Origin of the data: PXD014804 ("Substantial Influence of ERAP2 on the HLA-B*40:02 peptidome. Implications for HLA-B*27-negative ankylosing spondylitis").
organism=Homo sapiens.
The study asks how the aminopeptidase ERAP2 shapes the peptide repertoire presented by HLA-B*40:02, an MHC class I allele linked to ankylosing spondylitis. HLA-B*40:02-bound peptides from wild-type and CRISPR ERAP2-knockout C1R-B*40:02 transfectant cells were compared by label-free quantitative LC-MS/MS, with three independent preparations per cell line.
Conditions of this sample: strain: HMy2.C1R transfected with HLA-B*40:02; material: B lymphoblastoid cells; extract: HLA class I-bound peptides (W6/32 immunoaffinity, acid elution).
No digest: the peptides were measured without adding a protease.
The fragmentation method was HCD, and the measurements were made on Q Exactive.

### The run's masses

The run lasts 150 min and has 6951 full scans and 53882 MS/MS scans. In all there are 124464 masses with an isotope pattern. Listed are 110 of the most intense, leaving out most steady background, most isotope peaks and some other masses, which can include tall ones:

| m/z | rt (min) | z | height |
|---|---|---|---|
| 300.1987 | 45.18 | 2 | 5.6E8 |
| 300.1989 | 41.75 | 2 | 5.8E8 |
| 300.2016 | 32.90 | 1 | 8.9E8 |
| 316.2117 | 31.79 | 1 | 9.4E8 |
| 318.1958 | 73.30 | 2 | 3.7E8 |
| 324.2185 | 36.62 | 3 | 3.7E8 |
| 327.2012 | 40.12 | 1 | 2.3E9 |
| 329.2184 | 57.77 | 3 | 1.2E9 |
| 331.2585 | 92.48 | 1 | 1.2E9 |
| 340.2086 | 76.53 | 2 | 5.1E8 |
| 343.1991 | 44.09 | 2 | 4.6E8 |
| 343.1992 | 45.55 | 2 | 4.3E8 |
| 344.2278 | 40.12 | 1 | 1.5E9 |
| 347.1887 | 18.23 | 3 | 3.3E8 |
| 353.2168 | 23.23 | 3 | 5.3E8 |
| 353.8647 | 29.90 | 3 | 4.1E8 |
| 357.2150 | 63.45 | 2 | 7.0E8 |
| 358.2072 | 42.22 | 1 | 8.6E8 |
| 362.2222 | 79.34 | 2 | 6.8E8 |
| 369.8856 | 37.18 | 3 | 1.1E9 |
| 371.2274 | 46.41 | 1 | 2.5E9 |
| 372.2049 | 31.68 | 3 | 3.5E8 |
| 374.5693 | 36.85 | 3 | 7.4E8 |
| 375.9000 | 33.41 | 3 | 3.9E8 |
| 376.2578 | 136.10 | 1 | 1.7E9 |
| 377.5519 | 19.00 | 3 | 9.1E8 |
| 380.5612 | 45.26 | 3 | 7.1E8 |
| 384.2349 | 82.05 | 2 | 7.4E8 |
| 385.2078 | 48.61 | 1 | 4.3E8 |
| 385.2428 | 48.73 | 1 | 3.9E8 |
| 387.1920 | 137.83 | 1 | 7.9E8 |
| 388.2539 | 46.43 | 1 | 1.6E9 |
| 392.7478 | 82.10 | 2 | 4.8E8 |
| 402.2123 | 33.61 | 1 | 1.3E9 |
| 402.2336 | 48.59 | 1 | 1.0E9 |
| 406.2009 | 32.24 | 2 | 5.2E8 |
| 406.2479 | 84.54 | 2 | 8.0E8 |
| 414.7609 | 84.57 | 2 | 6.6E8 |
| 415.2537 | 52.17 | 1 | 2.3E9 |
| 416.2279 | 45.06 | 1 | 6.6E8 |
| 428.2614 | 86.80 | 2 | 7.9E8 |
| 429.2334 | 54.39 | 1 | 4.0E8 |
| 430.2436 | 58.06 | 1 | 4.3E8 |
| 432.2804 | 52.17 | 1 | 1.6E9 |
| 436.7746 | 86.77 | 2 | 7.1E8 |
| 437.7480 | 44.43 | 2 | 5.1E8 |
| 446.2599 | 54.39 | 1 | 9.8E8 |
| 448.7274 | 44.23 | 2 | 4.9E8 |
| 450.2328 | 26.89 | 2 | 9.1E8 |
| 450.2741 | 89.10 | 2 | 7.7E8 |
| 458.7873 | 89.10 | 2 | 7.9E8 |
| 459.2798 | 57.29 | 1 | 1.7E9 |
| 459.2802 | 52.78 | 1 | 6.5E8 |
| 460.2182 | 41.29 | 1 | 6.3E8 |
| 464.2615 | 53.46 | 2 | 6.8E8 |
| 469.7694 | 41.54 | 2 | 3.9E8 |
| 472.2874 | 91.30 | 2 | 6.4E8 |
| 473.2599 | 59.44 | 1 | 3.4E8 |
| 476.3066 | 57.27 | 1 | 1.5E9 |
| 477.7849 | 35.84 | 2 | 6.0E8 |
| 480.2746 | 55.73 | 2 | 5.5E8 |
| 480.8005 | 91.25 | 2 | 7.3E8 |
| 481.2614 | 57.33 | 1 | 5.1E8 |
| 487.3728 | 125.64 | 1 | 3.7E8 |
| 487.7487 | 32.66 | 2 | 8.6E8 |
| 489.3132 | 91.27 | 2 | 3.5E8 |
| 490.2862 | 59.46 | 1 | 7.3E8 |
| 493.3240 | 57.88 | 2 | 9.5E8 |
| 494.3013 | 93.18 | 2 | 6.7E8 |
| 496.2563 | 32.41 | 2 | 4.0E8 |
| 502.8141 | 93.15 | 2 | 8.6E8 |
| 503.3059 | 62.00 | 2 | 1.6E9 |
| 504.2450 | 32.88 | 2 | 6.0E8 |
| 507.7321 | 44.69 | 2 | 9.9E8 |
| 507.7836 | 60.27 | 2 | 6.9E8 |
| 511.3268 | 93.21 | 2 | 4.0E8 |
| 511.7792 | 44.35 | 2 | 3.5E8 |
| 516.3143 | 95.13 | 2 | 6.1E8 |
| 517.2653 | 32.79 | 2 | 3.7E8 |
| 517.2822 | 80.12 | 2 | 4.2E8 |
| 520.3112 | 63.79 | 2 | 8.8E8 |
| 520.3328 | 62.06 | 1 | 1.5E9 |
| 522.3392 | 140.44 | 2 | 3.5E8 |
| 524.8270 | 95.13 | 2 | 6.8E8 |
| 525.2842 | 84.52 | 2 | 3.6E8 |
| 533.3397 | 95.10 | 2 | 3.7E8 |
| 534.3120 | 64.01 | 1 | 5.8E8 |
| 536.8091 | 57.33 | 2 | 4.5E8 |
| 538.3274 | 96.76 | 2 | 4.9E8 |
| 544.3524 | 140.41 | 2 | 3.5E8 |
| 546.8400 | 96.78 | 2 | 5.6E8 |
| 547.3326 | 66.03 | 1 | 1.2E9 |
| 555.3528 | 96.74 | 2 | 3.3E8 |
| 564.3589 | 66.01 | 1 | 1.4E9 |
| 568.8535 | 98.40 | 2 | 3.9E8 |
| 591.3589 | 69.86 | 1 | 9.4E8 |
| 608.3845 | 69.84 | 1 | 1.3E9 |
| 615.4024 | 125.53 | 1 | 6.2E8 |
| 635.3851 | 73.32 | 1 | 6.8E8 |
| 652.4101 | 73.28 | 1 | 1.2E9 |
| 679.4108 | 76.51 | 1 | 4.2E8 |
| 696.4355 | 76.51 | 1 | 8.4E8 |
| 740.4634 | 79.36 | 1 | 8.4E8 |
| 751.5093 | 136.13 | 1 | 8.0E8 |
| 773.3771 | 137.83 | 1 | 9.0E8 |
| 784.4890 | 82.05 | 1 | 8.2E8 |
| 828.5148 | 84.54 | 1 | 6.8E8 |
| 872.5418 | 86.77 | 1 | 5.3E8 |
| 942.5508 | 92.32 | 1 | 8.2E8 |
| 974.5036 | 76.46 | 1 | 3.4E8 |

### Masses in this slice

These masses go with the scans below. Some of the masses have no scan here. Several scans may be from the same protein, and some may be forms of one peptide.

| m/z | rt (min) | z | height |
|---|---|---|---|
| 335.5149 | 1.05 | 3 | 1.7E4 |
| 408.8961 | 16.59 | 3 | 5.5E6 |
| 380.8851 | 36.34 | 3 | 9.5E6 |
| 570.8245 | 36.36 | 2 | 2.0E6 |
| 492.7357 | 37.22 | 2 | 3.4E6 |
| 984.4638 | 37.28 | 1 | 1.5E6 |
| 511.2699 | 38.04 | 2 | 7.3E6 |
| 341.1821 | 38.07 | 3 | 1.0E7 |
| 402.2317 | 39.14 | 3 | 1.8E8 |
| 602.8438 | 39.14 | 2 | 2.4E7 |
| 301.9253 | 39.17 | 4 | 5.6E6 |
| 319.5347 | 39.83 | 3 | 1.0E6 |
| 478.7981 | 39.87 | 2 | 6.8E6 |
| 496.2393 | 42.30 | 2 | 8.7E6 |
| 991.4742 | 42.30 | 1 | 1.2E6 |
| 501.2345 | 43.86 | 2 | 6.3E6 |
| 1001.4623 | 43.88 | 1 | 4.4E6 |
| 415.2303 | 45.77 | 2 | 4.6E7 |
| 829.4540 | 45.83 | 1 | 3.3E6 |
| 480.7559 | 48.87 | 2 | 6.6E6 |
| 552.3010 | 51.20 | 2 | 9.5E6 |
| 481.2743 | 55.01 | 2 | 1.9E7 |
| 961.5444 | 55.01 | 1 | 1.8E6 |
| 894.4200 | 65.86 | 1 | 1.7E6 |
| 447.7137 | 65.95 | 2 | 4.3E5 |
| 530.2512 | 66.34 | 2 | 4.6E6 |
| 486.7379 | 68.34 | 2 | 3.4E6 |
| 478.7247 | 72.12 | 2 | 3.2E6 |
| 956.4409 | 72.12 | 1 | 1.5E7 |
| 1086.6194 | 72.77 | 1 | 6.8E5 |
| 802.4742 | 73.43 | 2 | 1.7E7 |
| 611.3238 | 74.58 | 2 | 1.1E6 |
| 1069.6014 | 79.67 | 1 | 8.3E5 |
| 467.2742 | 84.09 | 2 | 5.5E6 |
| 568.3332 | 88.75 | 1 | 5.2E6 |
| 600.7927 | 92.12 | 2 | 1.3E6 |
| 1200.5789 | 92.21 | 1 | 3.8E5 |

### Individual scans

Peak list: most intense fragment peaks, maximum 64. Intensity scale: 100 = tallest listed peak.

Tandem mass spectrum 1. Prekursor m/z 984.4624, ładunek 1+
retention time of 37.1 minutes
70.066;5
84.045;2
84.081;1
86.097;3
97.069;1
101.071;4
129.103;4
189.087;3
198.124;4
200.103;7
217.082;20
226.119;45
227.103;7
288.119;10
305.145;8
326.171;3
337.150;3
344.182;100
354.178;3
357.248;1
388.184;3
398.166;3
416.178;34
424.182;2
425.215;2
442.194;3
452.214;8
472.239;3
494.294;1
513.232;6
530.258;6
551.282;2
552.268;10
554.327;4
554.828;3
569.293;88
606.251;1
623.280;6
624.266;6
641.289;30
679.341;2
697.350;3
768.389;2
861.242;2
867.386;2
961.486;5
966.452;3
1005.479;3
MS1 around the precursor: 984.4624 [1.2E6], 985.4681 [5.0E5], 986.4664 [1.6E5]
Possible peptides:
1. SEAQPQPEV: 0.99
From: ATPase family gene 2 protein homolog B (AFG2B, Q9BVQ7)
Peak assignments: y3 at 344.182, y4 at 472.239, y5 at 569.293, y6 at 697.350, y7 at 768.389, b2 at 217.082, b3 at 288.119, b4 at 416.178, b5 at 513.232, b6 at 641.289, b8 at 867.386, y3-H2O at 326.171, y5-H2O at 551.282, y5-NH3 at 552.268, y6-H2O at 679.341, b4-H2O at 398.166, b6-H2O at 623.280, b6-NH3 at 624.266, a2 at 189.087, a4 at 388.184, parent-H2O at 966.452, int QP-CO at 198.124, int AQ at 200.103, int QP at 226.119, int PE at 227.103, int QPQ at 354.178, int AQPQ at 425.215, int PQPE at 452.214, imm(P) at 70.066, imm(E-H2O) at 84.045, imm(Q) at 101.071

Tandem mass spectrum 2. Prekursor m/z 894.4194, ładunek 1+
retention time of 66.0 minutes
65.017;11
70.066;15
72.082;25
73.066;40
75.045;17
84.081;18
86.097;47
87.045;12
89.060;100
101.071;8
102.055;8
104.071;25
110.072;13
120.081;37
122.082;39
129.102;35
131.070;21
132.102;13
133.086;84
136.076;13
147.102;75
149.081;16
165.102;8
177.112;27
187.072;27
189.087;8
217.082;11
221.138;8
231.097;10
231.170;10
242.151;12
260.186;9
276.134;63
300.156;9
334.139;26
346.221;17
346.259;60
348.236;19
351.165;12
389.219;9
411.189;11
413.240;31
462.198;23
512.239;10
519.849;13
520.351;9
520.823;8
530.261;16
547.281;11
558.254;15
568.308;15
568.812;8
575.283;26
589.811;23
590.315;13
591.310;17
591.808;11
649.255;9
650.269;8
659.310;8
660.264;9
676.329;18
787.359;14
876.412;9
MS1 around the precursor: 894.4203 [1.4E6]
Possible peptides:
1. GEFQLTEA: 0.99
From: Transmembrane protein 131-like (TMEM131L, A2VDJ0)
Peak assignments: b2 at 187.072, b3 at 334.139, b4 at 462.198, b5 at 575.283, b6 at 676.329, b5-NH3 at 558.254, b7-H2O at 787.359, parent-H2O at 876.412, imm(L/I) at 86.097, imm(Q) at 101.071, imm(E) at 102.055, imm(F) at 120.081

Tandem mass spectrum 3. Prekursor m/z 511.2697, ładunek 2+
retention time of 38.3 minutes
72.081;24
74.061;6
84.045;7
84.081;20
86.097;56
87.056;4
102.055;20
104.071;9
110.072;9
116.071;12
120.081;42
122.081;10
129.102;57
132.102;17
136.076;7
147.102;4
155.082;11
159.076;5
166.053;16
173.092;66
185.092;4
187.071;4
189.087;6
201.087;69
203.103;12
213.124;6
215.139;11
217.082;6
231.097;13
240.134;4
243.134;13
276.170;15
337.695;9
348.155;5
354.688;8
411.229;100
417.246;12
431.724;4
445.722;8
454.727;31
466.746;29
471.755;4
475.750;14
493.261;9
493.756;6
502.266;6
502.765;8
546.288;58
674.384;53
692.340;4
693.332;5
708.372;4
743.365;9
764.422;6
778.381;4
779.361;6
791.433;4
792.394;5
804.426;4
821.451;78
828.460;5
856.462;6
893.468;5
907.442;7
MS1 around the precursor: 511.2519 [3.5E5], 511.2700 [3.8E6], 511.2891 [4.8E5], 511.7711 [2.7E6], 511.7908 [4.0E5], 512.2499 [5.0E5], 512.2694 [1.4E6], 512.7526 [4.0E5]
Possible peptides:
1. AEFKEREL: 0.99
From: Transmembrane protein 131-like (TMEM131L, A2VDJ0)
Peak assignments: y1 at 132.102, y3 at 417.246, y4 at 546.288, y5 at 674.384, y5²⁺ at 337.695, y6 at 821.451, y6²⁺ at 411.229, y7²⁺ at 475.750, b2 at 201.087, b3 at 348.155, b7²⁺ at 445.722, y2-H2O at 243.134, y6-NH3 at 804.426, y7-H2O²⁺ at 466.746, a2 at 173.092, parent-H2O²⁺ at 502.266, int FK at 276.170, imm(E-H2O) at 84.045, imm(K-NH3) at 84.081, imm(L/I) at 86.097, imm(E) at 102.055, imm(F) at 120.081, parent-H2O²⁺+i at 502.765

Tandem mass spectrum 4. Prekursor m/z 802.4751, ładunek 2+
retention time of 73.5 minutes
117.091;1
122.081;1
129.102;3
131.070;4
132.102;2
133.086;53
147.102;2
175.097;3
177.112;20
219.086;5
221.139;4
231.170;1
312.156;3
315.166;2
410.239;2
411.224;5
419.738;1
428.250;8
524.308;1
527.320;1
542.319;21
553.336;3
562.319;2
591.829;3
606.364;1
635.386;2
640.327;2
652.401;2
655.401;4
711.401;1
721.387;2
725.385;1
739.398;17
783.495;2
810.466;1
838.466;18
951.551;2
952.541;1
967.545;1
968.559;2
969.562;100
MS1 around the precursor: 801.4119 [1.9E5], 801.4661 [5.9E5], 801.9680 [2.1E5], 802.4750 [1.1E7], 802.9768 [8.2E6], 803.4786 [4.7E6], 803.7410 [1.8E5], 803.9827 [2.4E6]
Possible peptides: no reliable match

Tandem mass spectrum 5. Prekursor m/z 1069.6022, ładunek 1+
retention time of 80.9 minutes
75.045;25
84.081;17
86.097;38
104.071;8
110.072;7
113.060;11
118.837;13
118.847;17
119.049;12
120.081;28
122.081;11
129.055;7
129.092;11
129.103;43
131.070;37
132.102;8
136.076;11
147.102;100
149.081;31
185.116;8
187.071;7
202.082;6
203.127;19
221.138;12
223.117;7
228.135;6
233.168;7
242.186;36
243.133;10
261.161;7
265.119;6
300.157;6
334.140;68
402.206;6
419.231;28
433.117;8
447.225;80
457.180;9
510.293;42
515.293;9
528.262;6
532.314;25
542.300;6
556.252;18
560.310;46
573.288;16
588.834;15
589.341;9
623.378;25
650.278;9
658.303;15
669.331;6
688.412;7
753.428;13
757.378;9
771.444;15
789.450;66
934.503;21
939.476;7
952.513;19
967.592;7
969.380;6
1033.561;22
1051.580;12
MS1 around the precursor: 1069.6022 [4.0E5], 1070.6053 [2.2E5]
Possible peptides:
1. GEFILKTYV: 0.90
From: Sentrin-specific protease 6 (SENP6, Q9GZR1)
Peak assignments: y4 at 510.293, y5 at 623.378, b2 at 187.071, b3 at 334.140, b4 at 447.225, b5 at 560.310, b6 at 688.412, b7 at 789.450, b8 at 952.513, b5-H2O at 542.300, b7-H2O at 771.444, b8-H2O at 934.503, a4 at 419.231, a5 at 532.314, parent-H2O at 1051.580, int FI-CO at 233.168, int LK at 242.186, int FI at 261.161, int TY at 265.119, imm(K-NH3) at 84.081, imm(L/I) at 86.097, imm(F) at 120.081, imm(Y) at 136.076

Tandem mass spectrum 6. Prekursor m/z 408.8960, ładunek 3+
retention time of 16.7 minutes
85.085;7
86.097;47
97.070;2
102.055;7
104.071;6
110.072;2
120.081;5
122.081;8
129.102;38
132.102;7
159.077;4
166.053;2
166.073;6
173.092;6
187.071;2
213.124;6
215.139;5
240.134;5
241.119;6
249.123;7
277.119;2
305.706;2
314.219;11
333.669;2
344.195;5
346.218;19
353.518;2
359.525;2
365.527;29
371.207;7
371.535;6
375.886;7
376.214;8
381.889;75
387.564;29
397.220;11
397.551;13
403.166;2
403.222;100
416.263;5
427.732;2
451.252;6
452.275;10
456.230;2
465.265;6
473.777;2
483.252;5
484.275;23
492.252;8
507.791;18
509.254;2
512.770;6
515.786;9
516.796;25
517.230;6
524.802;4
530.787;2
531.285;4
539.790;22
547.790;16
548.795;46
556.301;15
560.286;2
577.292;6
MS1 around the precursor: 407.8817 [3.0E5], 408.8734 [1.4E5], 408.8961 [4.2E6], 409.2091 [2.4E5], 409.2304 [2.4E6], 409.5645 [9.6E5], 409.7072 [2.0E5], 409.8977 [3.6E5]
Possible peptides:
1. KEFEKRKM[Oxidation]L: 0.99
From: Succinate--CoA ligase [ADP/GDP-forming] subunit alpha, mitochondrial (SUCLG1, P53597)
Peak assignments: y1 at 132.102, y5²⁺ at 346.218, y7²⁺ at 484.275, y8²⁺ at 548.795, b7²⁺ at 473.777, y2-CH4SO at 215.139, y5-CH4SO²⁺ at 314.219, y7-CH4SO²⁺ at 452.275, y8-CH4SO²⁺ at 516.796, y8-H2O²⁺ at 539.790, b2-H2O at 240.134, b2-NH3 at 241.119, b4-NH3 at 517.230, b7-NH3²⁺ at 465.265, parent-CH4SO³⁺ at 387.564, parent-NH3³⁺ at 403.222, imm(L/I) at 86.097, imm(E) at 102.055, imm(F) at 120.081

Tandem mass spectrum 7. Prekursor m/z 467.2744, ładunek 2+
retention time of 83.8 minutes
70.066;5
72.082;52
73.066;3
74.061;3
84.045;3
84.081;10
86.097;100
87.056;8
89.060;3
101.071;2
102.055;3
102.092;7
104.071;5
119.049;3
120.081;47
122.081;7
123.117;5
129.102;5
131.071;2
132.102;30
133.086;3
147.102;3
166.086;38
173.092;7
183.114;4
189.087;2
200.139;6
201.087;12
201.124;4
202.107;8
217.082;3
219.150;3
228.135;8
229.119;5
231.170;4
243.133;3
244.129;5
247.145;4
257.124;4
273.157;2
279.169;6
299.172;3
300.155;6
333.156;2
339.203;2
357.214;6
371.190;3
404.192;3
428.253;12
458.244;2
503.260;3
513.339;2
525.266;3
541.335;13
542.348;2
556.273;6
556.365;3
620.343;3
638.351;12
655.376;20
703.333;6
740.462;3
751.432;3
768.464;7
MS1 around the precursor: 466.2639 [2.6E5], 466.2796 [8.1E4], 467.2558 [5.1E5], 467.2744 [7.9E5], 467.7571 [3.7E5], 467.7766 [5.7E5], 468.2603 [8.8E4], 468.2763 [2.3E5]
Possible peptides:
1. KDIAINLF: 0.95
From: Transmembrane protein 131-like (TMEM131L, A2VDJ0)
Peak assignments: y1 at 166.086, y2 at 279.169, b2 at 244.129, b3 at 357.214, b4 at 428.253, b5 at 541.335, b6 at 655.376, b7 at 768.464, b3-H2O at 339.203, b6-NH3 at 638.351, b7-NH3 at 751.432, a5 at 513.339, a7 at 740.462, int IN-CO at 200.139, int DI-CO at 201.124, int IN at 228.135, int DI at 229.119, int AIN at 299.172, int DIA at 300.155, imm(K-NH3) at 84.081, imm(L/I) at 86.097, imm(N) at 87.056, imm(F) at 120.081

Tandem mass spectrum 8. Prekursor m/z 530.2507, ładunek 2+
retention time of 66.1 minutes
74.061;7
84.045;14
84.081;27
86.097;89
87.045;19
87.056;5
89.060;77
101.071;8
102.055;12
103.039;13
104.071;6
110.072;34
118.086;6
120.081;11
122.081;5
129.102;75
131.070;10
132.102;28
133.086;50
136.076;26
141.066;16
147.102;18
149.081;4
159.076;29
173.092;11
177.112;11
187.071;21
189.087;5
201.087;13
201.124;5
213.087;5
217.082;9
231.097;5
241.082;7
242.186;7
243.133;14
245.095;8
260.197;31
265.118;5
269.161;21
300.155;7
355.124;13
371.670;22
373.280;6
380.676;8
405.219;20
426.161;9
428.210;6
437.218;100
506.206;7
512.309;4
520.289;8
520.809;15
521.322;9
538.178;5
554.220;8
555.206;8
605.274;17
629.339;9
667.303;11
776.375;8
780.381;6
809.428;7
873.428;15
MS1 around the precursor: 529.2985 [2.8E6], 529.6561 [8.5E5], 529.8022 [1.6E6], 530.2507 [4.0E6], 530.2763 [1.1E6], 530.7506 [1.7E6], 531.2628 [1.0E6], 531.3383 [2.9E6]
Possible peptides:
1. GEPM[Oxidation]NFVHL: 0.99
From: CDC42 small effector protein 1 (CDC42SE1, Q9NRR8)
Peak assignments: y1 at 132.102, y2 at 269.161, y5 at 629.339, y6 at 776.375, y7 at 873.428, y7²⁺ at 437.218, b2 at 187.071, y7-CH4SO at 809.428, y7-CH4SO²⁺ at 405.219, a2 at 159.076, int PM[Oxidation]NF at 506.206, int PM[Oxidation]NFV at 605.274, imm(E-H2O) at 84.045, imm(L/I) at 86.097, imm(N) at 87.056, imm(E) at 102.055, imm(H) at 110.072, imm(F) at 120.081

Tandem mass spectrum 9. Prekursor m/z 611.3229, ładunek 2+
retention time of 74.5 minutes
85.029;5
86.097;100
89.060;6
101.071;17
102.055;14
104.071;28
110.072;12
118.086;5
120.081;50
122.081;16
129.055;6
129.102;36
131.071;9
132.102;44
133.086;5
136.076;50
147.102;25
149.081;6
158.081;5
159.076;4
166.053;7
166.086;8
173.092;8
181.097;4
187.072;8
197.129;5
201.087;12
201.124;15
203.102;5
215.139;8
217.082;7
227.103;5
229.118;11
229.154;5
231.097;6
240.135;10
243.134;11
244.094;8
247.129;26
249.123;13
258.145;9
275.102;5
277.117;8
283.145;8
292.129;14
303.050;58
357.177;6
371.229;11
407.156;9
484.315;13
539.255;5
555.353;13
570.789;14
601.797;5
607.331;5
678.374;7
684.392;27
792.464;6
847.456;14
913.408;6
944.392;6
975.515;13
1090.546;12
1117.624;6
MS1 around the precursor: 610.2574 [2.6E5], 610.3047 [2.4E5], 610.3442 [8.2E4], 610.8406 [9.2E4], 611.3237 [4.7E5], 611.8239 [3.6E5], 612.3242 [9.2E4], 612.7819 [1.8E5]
Possible peptides:
1. KELLAEYQDL: 0.99
From: Calcium and integrin-binding protein 1 (CIB1, Q99828)
Peak assignments: y1 at 132.102, y2 at 247.129, b2 at 258.145, b3 at 371.229, b4 at 484.315, b5 at 555.353, b6 at 684.392, b7 at 847.456, b8 at 975.515, b9 at 1090.546, y2-H2O at 229.118, y3-H2O at 357.177, b2-H2O at 240.135, int YQD at 407.156, imm(L/I) at 86.097, imm(Q) at 101.071, imm(E) at 102.055, imm(Y) at 136.076

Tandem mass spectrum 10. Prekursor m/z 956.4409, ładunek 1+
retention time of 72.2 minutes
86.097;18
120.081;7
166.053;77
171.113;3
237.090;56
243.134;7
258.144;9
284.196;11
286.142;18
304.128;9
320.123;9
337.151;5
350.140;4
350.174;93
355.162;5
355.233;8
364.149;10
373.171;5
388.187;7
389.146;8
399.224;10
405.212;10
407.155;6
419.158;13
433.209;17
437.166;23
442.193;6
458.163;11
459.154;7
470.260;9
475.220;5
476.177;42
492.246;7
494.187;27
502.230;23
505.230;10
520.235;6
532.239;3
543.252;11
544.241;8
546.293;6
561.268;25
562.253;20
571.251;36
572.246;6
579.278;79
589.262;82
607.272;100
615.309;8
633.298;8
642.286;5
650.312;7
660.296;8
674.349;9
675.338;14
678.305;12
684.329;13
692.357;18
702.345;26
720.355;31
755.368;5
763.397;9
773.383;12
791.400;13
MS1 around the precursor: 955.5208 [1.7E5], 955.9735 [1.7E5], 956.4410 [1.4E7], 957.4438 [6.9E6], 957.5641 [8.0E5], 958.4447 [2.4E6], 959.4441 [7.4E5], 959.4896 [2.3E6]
Possible peptides:
1. SSFDGIIAM[Oxidation]: 0.95
From: Transcription elongation factor SPT4 (SUPT4H1, P63272)
Peak assignments: y1 at 166.053, y2 at 237.090, y3 at 350.174, b4 at 437.166, b5 at 494.187, b6 at 607.272, b7 at 720.355, b8 at 791.400, b4-H2O at 419.158, b5-H2O at 476.177, b6-H2O at 589.262, b7-H2O at 702.345, b8-H2O at 773.383, a6 at 579.278, a7 at 692.357, a8 at 763.397, int GI at 171.113, int GII at 284.196, int DGI at 286.142, int FDG at 320.123, int GIIA at 355.233, int DGII at 399.224, int SFDG at 407.155, int FDGI at 433.209, imm(L/I) at 86.097, imm(F) at 120.081

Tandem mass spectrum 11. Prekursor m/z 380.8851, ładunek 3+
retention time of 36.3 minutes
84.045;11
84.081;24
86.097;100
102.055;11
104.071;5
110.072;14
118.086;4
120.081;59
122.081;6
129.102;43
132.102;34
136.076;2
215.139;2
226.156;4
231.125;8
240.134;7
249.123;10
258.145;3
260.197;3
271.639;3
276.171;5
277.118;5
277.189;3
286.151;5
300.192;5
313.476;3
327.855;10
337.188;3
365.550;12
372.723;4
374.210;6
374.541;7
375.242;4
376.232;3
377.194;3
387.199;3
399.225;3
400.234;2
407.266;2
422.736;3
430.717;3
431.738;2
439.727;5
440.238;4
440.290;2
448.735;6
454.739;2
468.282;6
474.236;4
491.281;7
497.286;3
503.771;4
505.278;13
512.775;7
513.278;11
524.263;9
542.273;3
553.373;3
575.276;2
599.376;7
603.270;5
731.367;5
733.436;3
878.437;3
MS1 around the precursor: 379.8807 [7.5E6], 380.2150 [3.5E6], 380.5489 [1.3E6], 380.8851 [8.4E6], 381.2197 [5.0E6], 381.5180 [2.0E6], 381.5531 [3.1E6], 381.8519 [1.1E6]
Possible peptides:
1. FEKHPKELI: 0.99
From: Large ribosomal subunit protein mL51 (MRPL51, Q4U2R6)
Peak assignments: y1 at 132.102, y5 at 599.376, y5²⁺ at 300.192, y8²⁺ at 497.286, b2 at 277.118, b4 at 542.273, b4²⁺ at 271.639, b7²⁺ at 448.735, b8²⁺ at 505.278, b3-H2O at 387.199, b4-H2O at 524.263, b7-H2O²⁺ at 439.727, a2 at 249.123, int PK at 226.156, int EK-H2O at 240.134, int EK at 258.145, int PKEL at 468.282, imm(E-H2O) at 84.045, imm(K-NH3) at 84.081, imm(L/I) at 86.097, imm(E) at 102.055, imm(H) at 110.072, imm(F) at 120.081
Probable second peptide in the scan: RETSEKFKL (3+, m/z 379.88): y2 at 260.197, b2 at 286.151, y3 at 407.266, b5 at 603.270, b6 at 731.367, b7 at 878.437

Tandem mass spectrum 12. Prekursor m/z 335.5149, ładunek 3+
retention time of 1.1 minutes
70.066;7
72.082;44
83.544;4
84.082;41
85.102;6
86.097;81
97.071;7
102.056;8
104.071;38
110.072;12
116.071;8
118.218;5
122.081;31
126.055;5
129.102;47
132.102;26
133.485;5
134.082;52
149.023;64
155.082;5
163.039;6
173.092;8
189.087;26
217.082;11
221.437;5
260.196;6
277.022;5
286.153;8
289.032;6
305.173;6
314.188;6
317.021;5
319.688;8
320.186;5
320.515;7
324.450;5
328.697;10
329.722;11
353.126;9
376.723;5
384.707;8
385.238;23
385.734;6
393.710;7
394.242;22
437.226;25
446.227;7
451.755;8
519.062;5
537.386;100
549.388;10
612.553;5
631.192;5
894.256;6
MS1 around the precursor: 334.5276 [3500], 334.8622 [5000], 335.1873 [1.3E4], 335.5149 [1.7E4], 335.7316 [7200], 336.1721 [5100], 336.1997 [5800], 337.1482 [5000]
Possible peptides: unknown

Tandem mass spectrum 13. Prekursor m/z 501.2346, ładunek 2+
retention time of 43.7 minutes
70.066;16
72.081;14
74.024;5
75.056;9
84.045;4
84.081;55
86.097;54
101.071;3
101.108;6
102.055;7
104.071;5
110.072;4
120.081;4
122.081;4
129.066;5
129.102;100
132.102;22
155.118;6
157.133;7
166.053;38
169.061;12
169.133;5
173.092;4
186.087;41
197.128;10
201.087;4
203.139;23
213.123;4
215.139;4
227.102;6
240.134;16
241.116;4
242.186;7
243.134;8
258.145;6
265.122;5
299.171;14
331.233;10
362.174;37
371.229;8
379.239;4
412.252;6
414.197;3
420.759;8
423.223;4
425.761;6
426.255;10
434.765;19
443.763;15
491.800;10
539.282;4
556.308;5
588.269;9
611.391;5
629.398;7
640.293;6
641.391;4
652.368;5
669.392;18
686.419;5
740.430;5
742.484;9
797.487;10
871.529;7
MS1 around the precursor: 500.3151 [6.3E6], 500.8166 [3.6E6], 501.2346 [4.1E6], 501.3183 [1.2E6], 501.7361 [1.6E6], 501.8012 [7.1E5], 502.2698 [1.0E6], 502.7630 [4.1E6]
Possible peptides:
1. GQIDPEPVM[Oxidation]: 0.99
From: Double-strand-break repair protein rad21 homolog (RAD21, O60216)
Peak assignments: y1 at 166.053, y2 at 265.122, y3 at 362.174, y5 at 588.269, b2 at 186.087, b3 at 299.171, b4 at 414.197, b6 at 640.293, b2-NH3 at 169.061, int PEPV at 423.223, imm(P) at 70.066, imm(V) at 72.081, imm(E-H2O) at 84.045, imm(L/I) at 86.097, imm(Q) at 101.071, imm(E) at 102.055
Probable second peptide in the scan: KEIGQLKAI (2+, m/z 500.32): y1 at 132.102, y2 at 203.139, b2 at 258.145, y3 at 331.233, b3 at 371.229, b5 at 556.308, y6 at 629.398, b6 at 669.392, y7 at 742.484, b7 at 797.487, y8 at 871.529

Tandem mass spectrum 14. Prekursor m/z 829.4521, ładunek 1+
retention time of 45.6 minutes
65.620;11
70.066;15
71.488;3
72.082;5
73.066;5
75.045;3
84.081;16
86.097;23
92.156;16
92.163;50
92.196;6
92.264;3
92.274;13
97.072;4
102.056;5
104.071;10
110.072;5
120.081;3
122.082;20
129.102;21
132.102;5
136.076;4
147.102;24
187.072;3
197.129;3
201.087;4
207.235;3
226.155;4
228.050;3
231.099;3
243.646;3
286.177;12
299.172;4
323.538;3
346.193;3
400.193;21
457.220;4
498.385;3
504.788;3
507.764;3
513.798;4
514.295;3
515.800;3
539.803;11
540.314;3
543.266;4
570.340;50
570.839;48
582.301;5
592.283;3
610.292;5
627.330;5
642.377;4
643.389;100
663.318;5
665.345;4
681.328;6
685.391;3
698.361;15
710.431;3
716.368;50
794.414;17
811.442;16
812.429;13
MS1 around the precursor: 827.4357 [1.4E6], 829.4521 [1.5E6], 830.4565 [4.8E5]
Possible peptides:
1. GEGRGGLAL: 0.98
From: Arf-GAP with GTPase, ANK repeat and PH domain-containing protein 2 (AGAP2, Q99490)
Peak assignments: y1 at 132.102, y7 at 643.389, b2 at 187.072, b4 at 400.193, b5 at 457.220, b7 at 627.330, b8 at 698.361, b7-NH3 at 610.292, b8-NH3 at 681.328, parent-H2O at 811.442, parent-NH3 at 812.429, int GGLA at 299.172, imm(L/I) at 86.097, imm(E) at 102.056

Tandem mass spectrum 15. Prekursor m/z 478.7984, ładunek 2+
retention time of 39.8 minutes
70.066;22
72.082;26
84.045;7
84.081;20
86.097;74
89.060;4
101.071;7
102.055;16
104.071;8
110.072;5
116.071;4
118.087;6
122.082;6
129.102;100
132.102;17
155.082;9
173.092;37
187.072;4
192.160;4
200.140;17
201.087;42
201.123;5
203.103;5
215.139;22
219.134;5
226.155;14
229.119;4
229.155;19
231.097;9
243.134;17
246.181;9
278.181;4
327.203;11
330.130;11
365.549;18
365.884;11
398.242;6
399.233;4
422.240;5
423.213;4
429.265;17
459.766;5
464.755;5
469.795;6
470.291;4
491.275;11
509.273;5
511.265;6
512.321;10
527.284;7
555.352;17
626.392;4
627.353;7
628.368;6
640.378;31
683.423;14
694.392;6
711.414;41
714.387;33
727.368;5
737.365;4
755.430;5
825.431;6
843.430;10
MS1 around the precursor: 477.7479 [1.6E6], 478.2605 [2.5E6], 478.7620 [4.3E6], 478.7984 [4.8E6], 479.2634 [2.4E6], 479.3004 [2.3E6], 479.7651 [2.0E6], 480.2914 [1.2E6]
Possible peptides:
1. RELIQAKV: 0.98
From: Caspase-2 (CASP2, P42575)
Peak assignments: y1 at 118.087, y2 at 246.181, b3 at 399.233, b4 at 512.321, b5 at 640.378, b6 at 711.414, y2-NH3 at 229.155, b6-NH3 at 694.392, a6 at 683.423, parent-H2O²⁺ at 469.795, parent-NH3²⁺ at 470.291, imm(V) at 72.082, imm(E-H2O) at 84.045, imm(K-NH3) at 84.081, imm(L/I) at 86.097, imm(Q) at 101.071, imm(E) at 102.055

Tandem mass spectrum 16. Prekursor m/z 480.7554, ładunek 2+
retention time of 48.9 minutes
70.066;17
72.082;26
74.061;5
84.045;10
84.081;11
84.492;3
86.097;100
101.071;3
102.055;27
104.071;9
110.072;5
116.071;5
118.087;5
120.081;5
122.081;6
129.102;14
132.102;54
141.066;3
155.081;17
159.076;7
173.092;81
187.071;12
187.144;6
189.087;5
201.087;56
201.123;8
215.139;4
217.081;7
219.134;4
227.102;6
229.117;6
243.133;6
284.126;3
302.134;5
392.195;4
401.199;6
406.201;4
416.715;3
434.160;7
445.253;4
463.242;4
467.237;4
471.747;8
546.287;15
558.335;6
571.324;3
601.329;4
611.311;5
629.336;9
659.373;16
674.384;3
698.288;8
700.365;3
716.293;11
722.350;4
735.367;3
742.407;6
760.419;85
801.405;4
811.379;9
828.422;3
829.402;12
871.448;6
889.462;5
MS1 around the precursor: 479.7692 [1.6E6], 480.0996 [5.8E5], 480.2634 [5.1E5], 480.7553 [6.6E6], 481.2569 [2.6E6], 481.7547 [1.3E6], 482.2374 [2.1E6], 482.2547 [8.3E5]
Possible peptides:
1. AETIREEL: 0.85
2. AETIREEI: 0.15
Leucine and isoleucine cannot be told apart here.
From: Dystonin (DST, Q03001) (or a close relative)
Peak assignments, taking the likeliest candidate: y1 at 132.102, y4 at 546.287, y5 at 659.373, y6 at 760.419, y7 at 889.462, b2 at 201.087, b3 at 302.134, b5 at 571.324, b6 at 700.365, b7 at 829.402, y2-H2O at 243.133, y6-H2O at 742.407, y7-H2O at 871.448, b3-H2O at 284.126, b7-H2O²⁺ at 406.201, a2 at 173.092, a7 at 801.405, parent-H2O²⁺ at 471.747, int TI-CO at 187.144, int TI at 215.139, imm(T) at 74.061, imm(E-H2O) at 84.045, imm(L/I) at 86.097, imm(E) at 102.055

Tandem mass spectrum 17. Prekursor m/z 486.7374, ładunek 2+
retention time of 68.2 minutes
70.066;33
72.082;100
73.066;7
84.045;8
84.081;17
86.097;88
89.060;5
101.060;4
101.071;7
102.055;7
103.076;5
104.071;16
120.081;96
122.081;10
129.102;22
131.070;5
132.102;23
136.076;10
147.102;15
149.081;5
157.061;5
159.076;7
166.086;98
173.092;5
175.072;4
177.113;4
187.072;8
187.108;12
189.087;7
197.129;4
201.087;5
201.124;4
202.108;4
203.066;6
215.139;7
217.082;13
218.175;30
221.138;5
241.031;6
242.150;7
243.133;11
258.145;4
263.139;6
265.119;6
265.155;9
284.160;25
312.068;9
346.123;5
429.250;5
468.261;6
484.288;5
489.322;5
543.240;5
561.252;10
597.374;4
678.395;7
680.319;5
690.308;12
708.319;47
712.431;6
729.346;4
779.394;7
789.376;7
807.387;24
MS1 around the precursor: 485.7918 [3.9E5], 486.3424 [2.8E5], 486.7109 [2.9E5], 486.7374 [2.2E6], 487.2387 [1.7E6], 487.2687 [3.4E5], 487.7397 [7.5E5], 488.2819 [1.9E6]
Possible peptides:
1. KESESFVF: 0.90
2. EKSTDFVF: 0.10
More than one sequence is compatible with the scan.
From: Transmembrane protein 131-like (TMEM131L, A2VDJ0)
Peak assignments, taking the likeliest candidate: y1 at 166.086, y2 at 265.155, b2 at 258.145, b5 at 561.252, b6 at 708.319, b7 at 807.387, b5-H2O at 543.240, b6-H2O at 690.308, b7-H2O at 789.376, a7 at 779.394, int ES-CO at 189.087, int ES at 217.082, int ESE at 346.123, imm(V) at 72.082, imm(E-H2O) at 84.045, imm(K-NH3) at 84.081, imm(E) at 102.055, imm(F) at 120.081

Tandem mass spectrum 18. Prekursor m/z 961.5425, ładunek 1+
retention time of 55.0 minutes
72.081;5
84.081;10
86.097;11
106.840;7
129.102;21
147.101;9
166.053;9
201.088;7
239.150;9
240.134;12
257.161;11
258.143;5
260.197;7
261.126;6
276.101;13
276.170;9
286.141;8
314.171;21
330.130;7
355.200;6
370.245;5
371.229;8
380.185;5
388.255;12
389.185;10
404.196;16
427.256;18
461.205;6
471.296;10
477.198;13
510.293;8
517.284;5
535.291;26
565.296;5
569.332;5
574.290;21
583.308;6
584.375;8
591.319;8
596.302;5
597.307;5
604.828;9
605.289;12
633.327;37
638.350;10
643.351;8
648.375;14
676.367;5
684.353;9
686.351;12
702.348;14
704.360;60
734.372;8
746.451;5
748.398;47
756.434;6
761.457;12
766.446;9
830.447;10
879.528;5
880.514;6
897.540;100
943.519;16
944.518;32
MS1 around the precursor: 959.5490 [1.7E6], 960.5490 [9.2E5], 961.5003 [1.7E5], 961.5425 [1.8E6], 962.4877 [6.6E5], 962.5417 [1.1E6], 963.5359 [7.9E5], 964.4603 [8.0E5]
Possible peptides:
1. AEILM[Oxidation]QKL: 0.99
From: E3 ubiquitin-protein ligase TRIP12 (TRIP12, Q14669)
Peak assignments: y2 at 260.197, y3 at 388.255, y4 at 535.291, y5 at 648.375, y6 at 761.457, b2 at 201.088, b3 at 314.171, b4 at 427.256, b5 at 574.290, b6 at 702.348, b7 at 830.447, y3-H2O at 370.245, y4-CH4SO at 471.296, y4-H2O at 517.284, y5-CH4SO at 584.375, b5-CH4SO at 510.293, b6-CH4SO at 638.350, b7-CH4SO at 766.446, parent-CH4SO at 897.540, parent-H2O at 943.519, parent-NH3 at 944.518, int LM[Oxidation]Q at 389.185, int M[Oxidation]QK at 404.196, imm(K-NH3) at 84.081, imm(L/I) at 86.097
Probable second peptide in the scan: VETPGVTIM[Oxidation] (1+, m/z 962.49): y1 at 166.053, y3 at 380.185, b6 at 583.308, y6 at 633.327, b7 at 684.353, y7 at 734.372

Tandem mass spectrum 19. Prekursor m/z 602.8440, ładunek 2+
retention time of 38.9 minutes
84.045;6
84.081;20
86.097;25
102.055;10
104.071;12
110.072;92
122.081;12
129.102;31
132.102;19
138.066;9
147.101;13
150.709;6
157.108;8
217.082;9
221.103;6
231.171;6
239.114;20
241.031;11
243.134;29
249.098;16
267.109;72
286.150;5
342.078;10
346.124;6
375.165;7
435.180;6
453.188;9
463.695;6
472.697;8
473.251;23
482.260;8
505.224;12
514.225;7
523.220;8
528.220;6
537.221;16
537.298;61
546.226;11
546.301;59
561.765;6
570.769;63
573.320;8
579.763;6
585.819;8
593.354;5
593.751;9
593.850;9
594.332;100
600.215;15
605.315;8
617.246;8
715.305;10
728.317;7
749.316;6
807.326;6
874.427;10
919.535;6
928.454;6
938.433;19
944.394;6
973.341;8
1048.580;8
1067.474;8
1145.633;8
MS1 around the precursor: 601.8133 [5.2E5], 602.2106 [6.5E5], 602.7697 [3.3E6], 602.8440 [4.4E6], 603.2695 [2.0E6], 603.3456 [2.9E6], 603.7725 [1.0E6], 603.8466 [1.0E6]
Possible peptides:
1. REIFRNEKL: 0.99
From: DNA-directed RNA polymerases I and III subunit RPAC1 (POLR1C, O15160)
Peak assignments: y1 at 132.102, y7 at 919.535, y8 at 1048.580, b2 at 286.150, b4 at 546.301, b7²⁺ at 473.251, b8²⁺ at 537.298, b7-NH3 at 928.454, parent-H2O²⁺ at 593.850, parent-NH3²⁺ at 594.332, imm(E-H2O) at 84.045, imm(K-NH3) at 84.081, imm(L/I) at 86.097, imm(E) at 102.055
Probable second peptide in the scan: HEWM[Oxidation]KSEEL (2+, m/z 602.77): b2 at 267.109, b3 at 453.188, y5 at 605.315, b5 at 728.317, y7 at 938.433, b7 at 944.394, y8 at 1067.474

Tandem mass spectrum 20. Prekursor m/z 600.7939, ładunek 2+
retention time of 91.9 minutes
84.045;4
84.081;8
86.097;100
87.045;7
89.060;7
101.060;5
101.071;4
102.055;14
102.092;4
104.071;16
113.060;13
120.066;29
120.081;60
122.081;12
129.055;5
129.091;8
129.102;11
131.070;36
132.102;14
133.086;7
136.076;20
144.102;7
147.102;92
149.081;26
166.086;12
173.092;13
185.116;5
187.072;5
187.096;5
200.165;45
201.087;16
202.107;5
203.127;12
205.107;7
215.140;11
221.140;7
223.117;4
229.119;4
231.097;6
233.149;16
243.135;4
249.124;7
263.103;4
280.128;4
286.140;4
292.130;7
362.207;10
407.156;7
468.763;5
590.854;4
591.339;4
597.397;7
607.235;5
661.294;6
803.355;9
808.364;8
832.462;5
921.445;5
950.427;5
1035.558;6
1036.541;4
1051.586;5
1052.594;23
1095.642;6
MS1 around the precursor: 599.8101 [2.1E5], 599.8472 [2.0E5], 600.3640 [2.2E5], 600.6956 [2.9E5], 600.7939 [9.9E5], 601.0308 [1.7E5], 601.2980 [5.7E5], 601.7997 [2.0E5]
Possible peptides:
1. AEYQDLTFLT: 0.90
From: Calcium and integrin-binding protein 1 (CIB1, Q99828)
Peak assignments: y1 at 120.066, y2 at 233.149, b2 at 201.087, b5 at 607.235, y1-H2O at 102.055, y2-H2O at 215.140, y3-H2O at 362.207, b7-H2O at 803.355, b8-H2O at 950.427, a2 at 173.092, int YQD at 407.156, imm(E-H2O) at 84.045, imm(L/I) at 86.097, imm(Q) at 101.071, imm(F) at 120.081, imm(Y) at 136.076

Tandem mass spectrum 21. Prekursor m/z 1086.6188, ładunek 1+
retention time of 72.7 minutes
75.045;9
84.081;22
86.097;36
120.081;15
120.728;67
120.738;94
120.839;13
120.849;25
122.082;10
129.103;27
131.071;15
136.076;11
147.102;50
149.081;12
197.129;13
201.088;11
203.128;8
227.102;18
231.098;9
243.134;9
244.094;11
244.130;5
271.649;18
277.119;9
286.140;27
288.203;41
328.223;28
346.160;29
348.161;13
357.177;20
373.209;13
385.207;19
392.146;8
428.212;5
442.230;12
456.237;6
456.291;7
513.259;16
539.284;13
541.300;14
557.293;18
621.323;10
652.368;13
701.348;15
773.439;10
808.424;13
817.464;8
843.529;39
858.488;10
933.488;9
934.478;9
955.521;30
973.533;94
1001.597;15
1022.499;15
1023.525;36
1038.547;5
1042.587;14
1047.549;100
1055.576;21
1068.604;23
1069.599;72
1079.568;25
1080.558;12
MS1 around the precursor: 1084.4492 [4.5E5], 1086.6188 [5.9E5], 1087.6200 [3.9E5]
Possible peptides:
1. NEIVTLERL: 0.45
2. NEIVTIERL: 0.45
3. ENILSLERL: 0.10
From: RNA-binding protein FXR2 (FXR2, P51116) (or a close relative)
Peak assignments, taking the likeliest candidate: y2 at 288.203, y7 at 843.529, b2 at 244.094, b3 at 357.177, b5 at 557.293, b8 at 955.521, b5-H2O at 539.284, b6-H2O at 652.368, parent-H2O at 1068.604, imm(L/I) at 86.097

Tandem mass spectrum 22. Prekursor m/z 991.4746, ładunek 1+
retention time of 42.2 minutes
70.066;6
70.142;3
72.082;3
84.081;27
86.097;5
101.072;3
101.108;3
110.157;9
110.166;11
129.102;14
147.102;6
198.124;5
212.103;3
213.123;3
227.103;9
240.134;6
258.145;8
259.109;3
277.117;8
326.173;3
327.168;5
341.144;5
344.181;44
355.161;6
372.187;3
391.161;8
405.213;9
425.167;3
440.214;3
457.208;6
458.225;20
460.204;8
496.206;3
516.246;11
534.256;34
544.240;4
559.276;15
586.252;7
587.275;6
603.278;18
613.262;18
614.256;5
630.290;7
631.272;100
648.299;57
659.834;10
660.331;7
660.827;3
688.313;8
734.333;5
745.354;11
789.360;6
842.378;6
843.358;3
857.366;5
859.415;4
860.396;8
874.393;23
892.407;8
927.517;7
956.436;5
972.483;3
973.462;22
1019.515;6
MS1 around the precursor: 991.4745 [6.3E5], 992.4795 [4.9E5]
Possible peptides:
1. KEFENPEV: 0.99
From: Double-strand-break repair protein rad21 homolog (RAD21, O60216)
Peak assignments: y3 at 344.181, y4 at 458.225, y6 at 734.333, b2 at 258.145, b3 at 405.213, b4 at 534.256, b5 at 648.299, b6 at 745.354, b7 at 874.393, y3-H2O at 326.173, y4-H2O at 440.214, b4-H2O at 516.246, b5-H2O at 630.290, b5-NH3 at 631.272, b7-NH3 at 857.366, a1 at 101.108, parent-H2O at 973.462, int NP at 212.103, int PE at 227.103, int EF-H2O at 259.109, int EF at 277.117, int ENP at 341.144, int FEN at 391.161, imm(P) at 70.066, imm(V) at 72.082, imm(K-NH3) at 84.081

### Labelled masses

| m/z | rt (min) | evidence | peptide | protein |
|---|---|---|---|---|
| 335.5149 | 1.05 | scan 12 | not assigned | - |
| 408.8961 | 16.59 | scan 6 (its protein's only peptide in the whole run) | KEFEKRKM[Oxidation]L | SUCLG1 (rests on one peptide) |
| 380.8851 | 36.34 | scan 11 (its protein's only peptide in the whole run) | FEKHPKELI | MRPL51 (rests on one peptide) |
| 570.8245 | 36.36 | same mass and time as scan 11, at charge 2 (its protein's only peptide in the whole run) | FEKHPKELI | MRPL51 (rests on one peptide) |
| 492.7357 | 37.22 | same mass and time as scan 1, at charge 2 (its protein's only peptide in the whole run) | SEAQPQPEV | AFG2B (rests on one peptide) |
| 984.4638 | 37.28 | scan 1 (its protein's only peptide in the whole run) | SEAQPQPEV | AFG2B (rests on one peptide) |
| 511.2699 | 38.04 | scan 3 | AEFKEREL | TMEM131L |
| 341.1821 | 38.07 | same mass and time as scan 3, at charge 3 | AEFKEREL | TMEM131L |
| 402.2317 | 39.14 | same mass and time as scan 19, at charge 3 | REIFRNEKL | POLR1C |
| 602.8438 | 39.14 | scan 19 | REIFRNEKL | POLR1C |
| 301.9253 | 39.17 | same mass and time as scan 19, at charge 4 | REIFRNEKL | POLR1C |
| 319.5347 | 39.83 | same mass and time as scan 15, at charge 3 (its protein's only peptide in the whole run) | RELIQAKV | CASP2 (rests on one peptide) |
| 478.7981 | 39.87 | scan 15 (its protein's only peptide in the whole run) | RELIQAKV | CASP2 (rests on one peptide) |
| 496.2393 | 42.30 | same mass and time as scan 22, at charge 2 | KEFENPEV | RAD21 |
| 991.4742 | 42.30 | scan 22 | KEFENPEV | RAD21 |
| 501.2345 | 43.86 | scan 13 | GQIDPEPVM[Oxidation] | RAD21 |
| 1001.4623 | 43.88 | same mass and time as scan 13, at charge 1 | GQIDPEPVM[Oxidation] | RAD21 |
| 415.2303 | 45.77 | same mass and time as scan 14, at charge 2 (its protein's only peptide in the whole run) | GEGRGGLAL | AGAP2 (rests on one peptide) |
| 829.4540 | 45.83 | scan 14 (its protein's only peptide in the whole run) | GEGRGGLAL | AGAP2 (rests on one peptide) |
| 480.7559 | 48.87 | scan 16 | AETIREEL | DST (or a close relative) |
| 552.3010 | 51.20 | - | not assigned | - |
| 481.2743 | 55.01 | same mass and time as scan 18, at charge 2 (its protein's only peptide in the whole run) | AEILM[Oxidation]QKL | TRIP12 (rests on one peptide) |
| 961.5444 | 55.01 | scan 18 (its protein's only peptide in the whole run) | AEILM[Oxidation]QKL | TRIP12 (rests on one peptide) |
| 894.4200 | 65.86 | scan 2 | GEFQLTEA | TMEM131L |
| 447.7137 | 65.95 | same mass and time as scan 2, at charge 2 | GEFQLTEA | TMEM131L |
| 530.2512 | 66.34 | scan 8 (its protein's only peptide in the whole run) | GEPM[Oxidation]NFVHL | CDC42SE1 (rests on one peptide) |
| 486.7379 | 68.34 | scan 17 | KESESFVF | TMEM131L |
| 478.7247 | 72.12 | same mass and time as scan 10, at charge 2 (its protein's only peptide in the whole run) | SSFDGIIAM[Oxidation] | SUPT4H1 (rests on one peptide) |
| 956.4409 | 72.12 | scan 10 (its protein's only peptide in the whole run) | SSFDGIIAM[Oxidation] | SUPT4H1 (rests on one peptide) |
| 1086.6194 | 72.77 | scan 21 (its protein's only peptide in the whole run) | NEIVTLERL (I or L uncertain) | FXR2 (or a close relative) (rests on one peptide) |
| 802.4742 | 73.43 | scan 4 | not assigned | - |
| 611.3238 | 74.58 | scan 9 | KELLAEYQDL | CIB1 |
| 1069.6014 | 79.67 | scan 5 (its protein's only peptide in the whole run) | GEFILKTYV | SENP6 (rests on one peptide) |
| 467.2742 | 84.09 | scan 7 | KDIAINLF | TMEM131L |
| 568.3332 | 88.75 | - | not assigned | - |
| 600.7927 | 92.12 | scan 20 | AEYQDLTFLT | CIB1 |
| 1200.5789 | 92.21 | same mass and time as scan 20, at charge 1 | AEYQDLTFLT | CIB1 |

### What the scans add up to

- Scans 2, 3, 7 and 17: 4 peptides of Transmembrane protein 131-like (TMEM131L, A2VDJ0). These scans cover residues 461-468, 572-579, 653-660 and 1097-1104 of its 1609 residues.
- Scans 9 and 20: 2 peptides of Calcium and integrin-binding protein 1 (CIB1, Q99828). These scans cover residues 10-23 of its 191 residues.
- Scans 13 and 22: 2 peptides of Double-strand-break repair protein rad21 homolog (RAD21, O60216). These scans cover residues 418-425 and 481-489 of its 631 residues.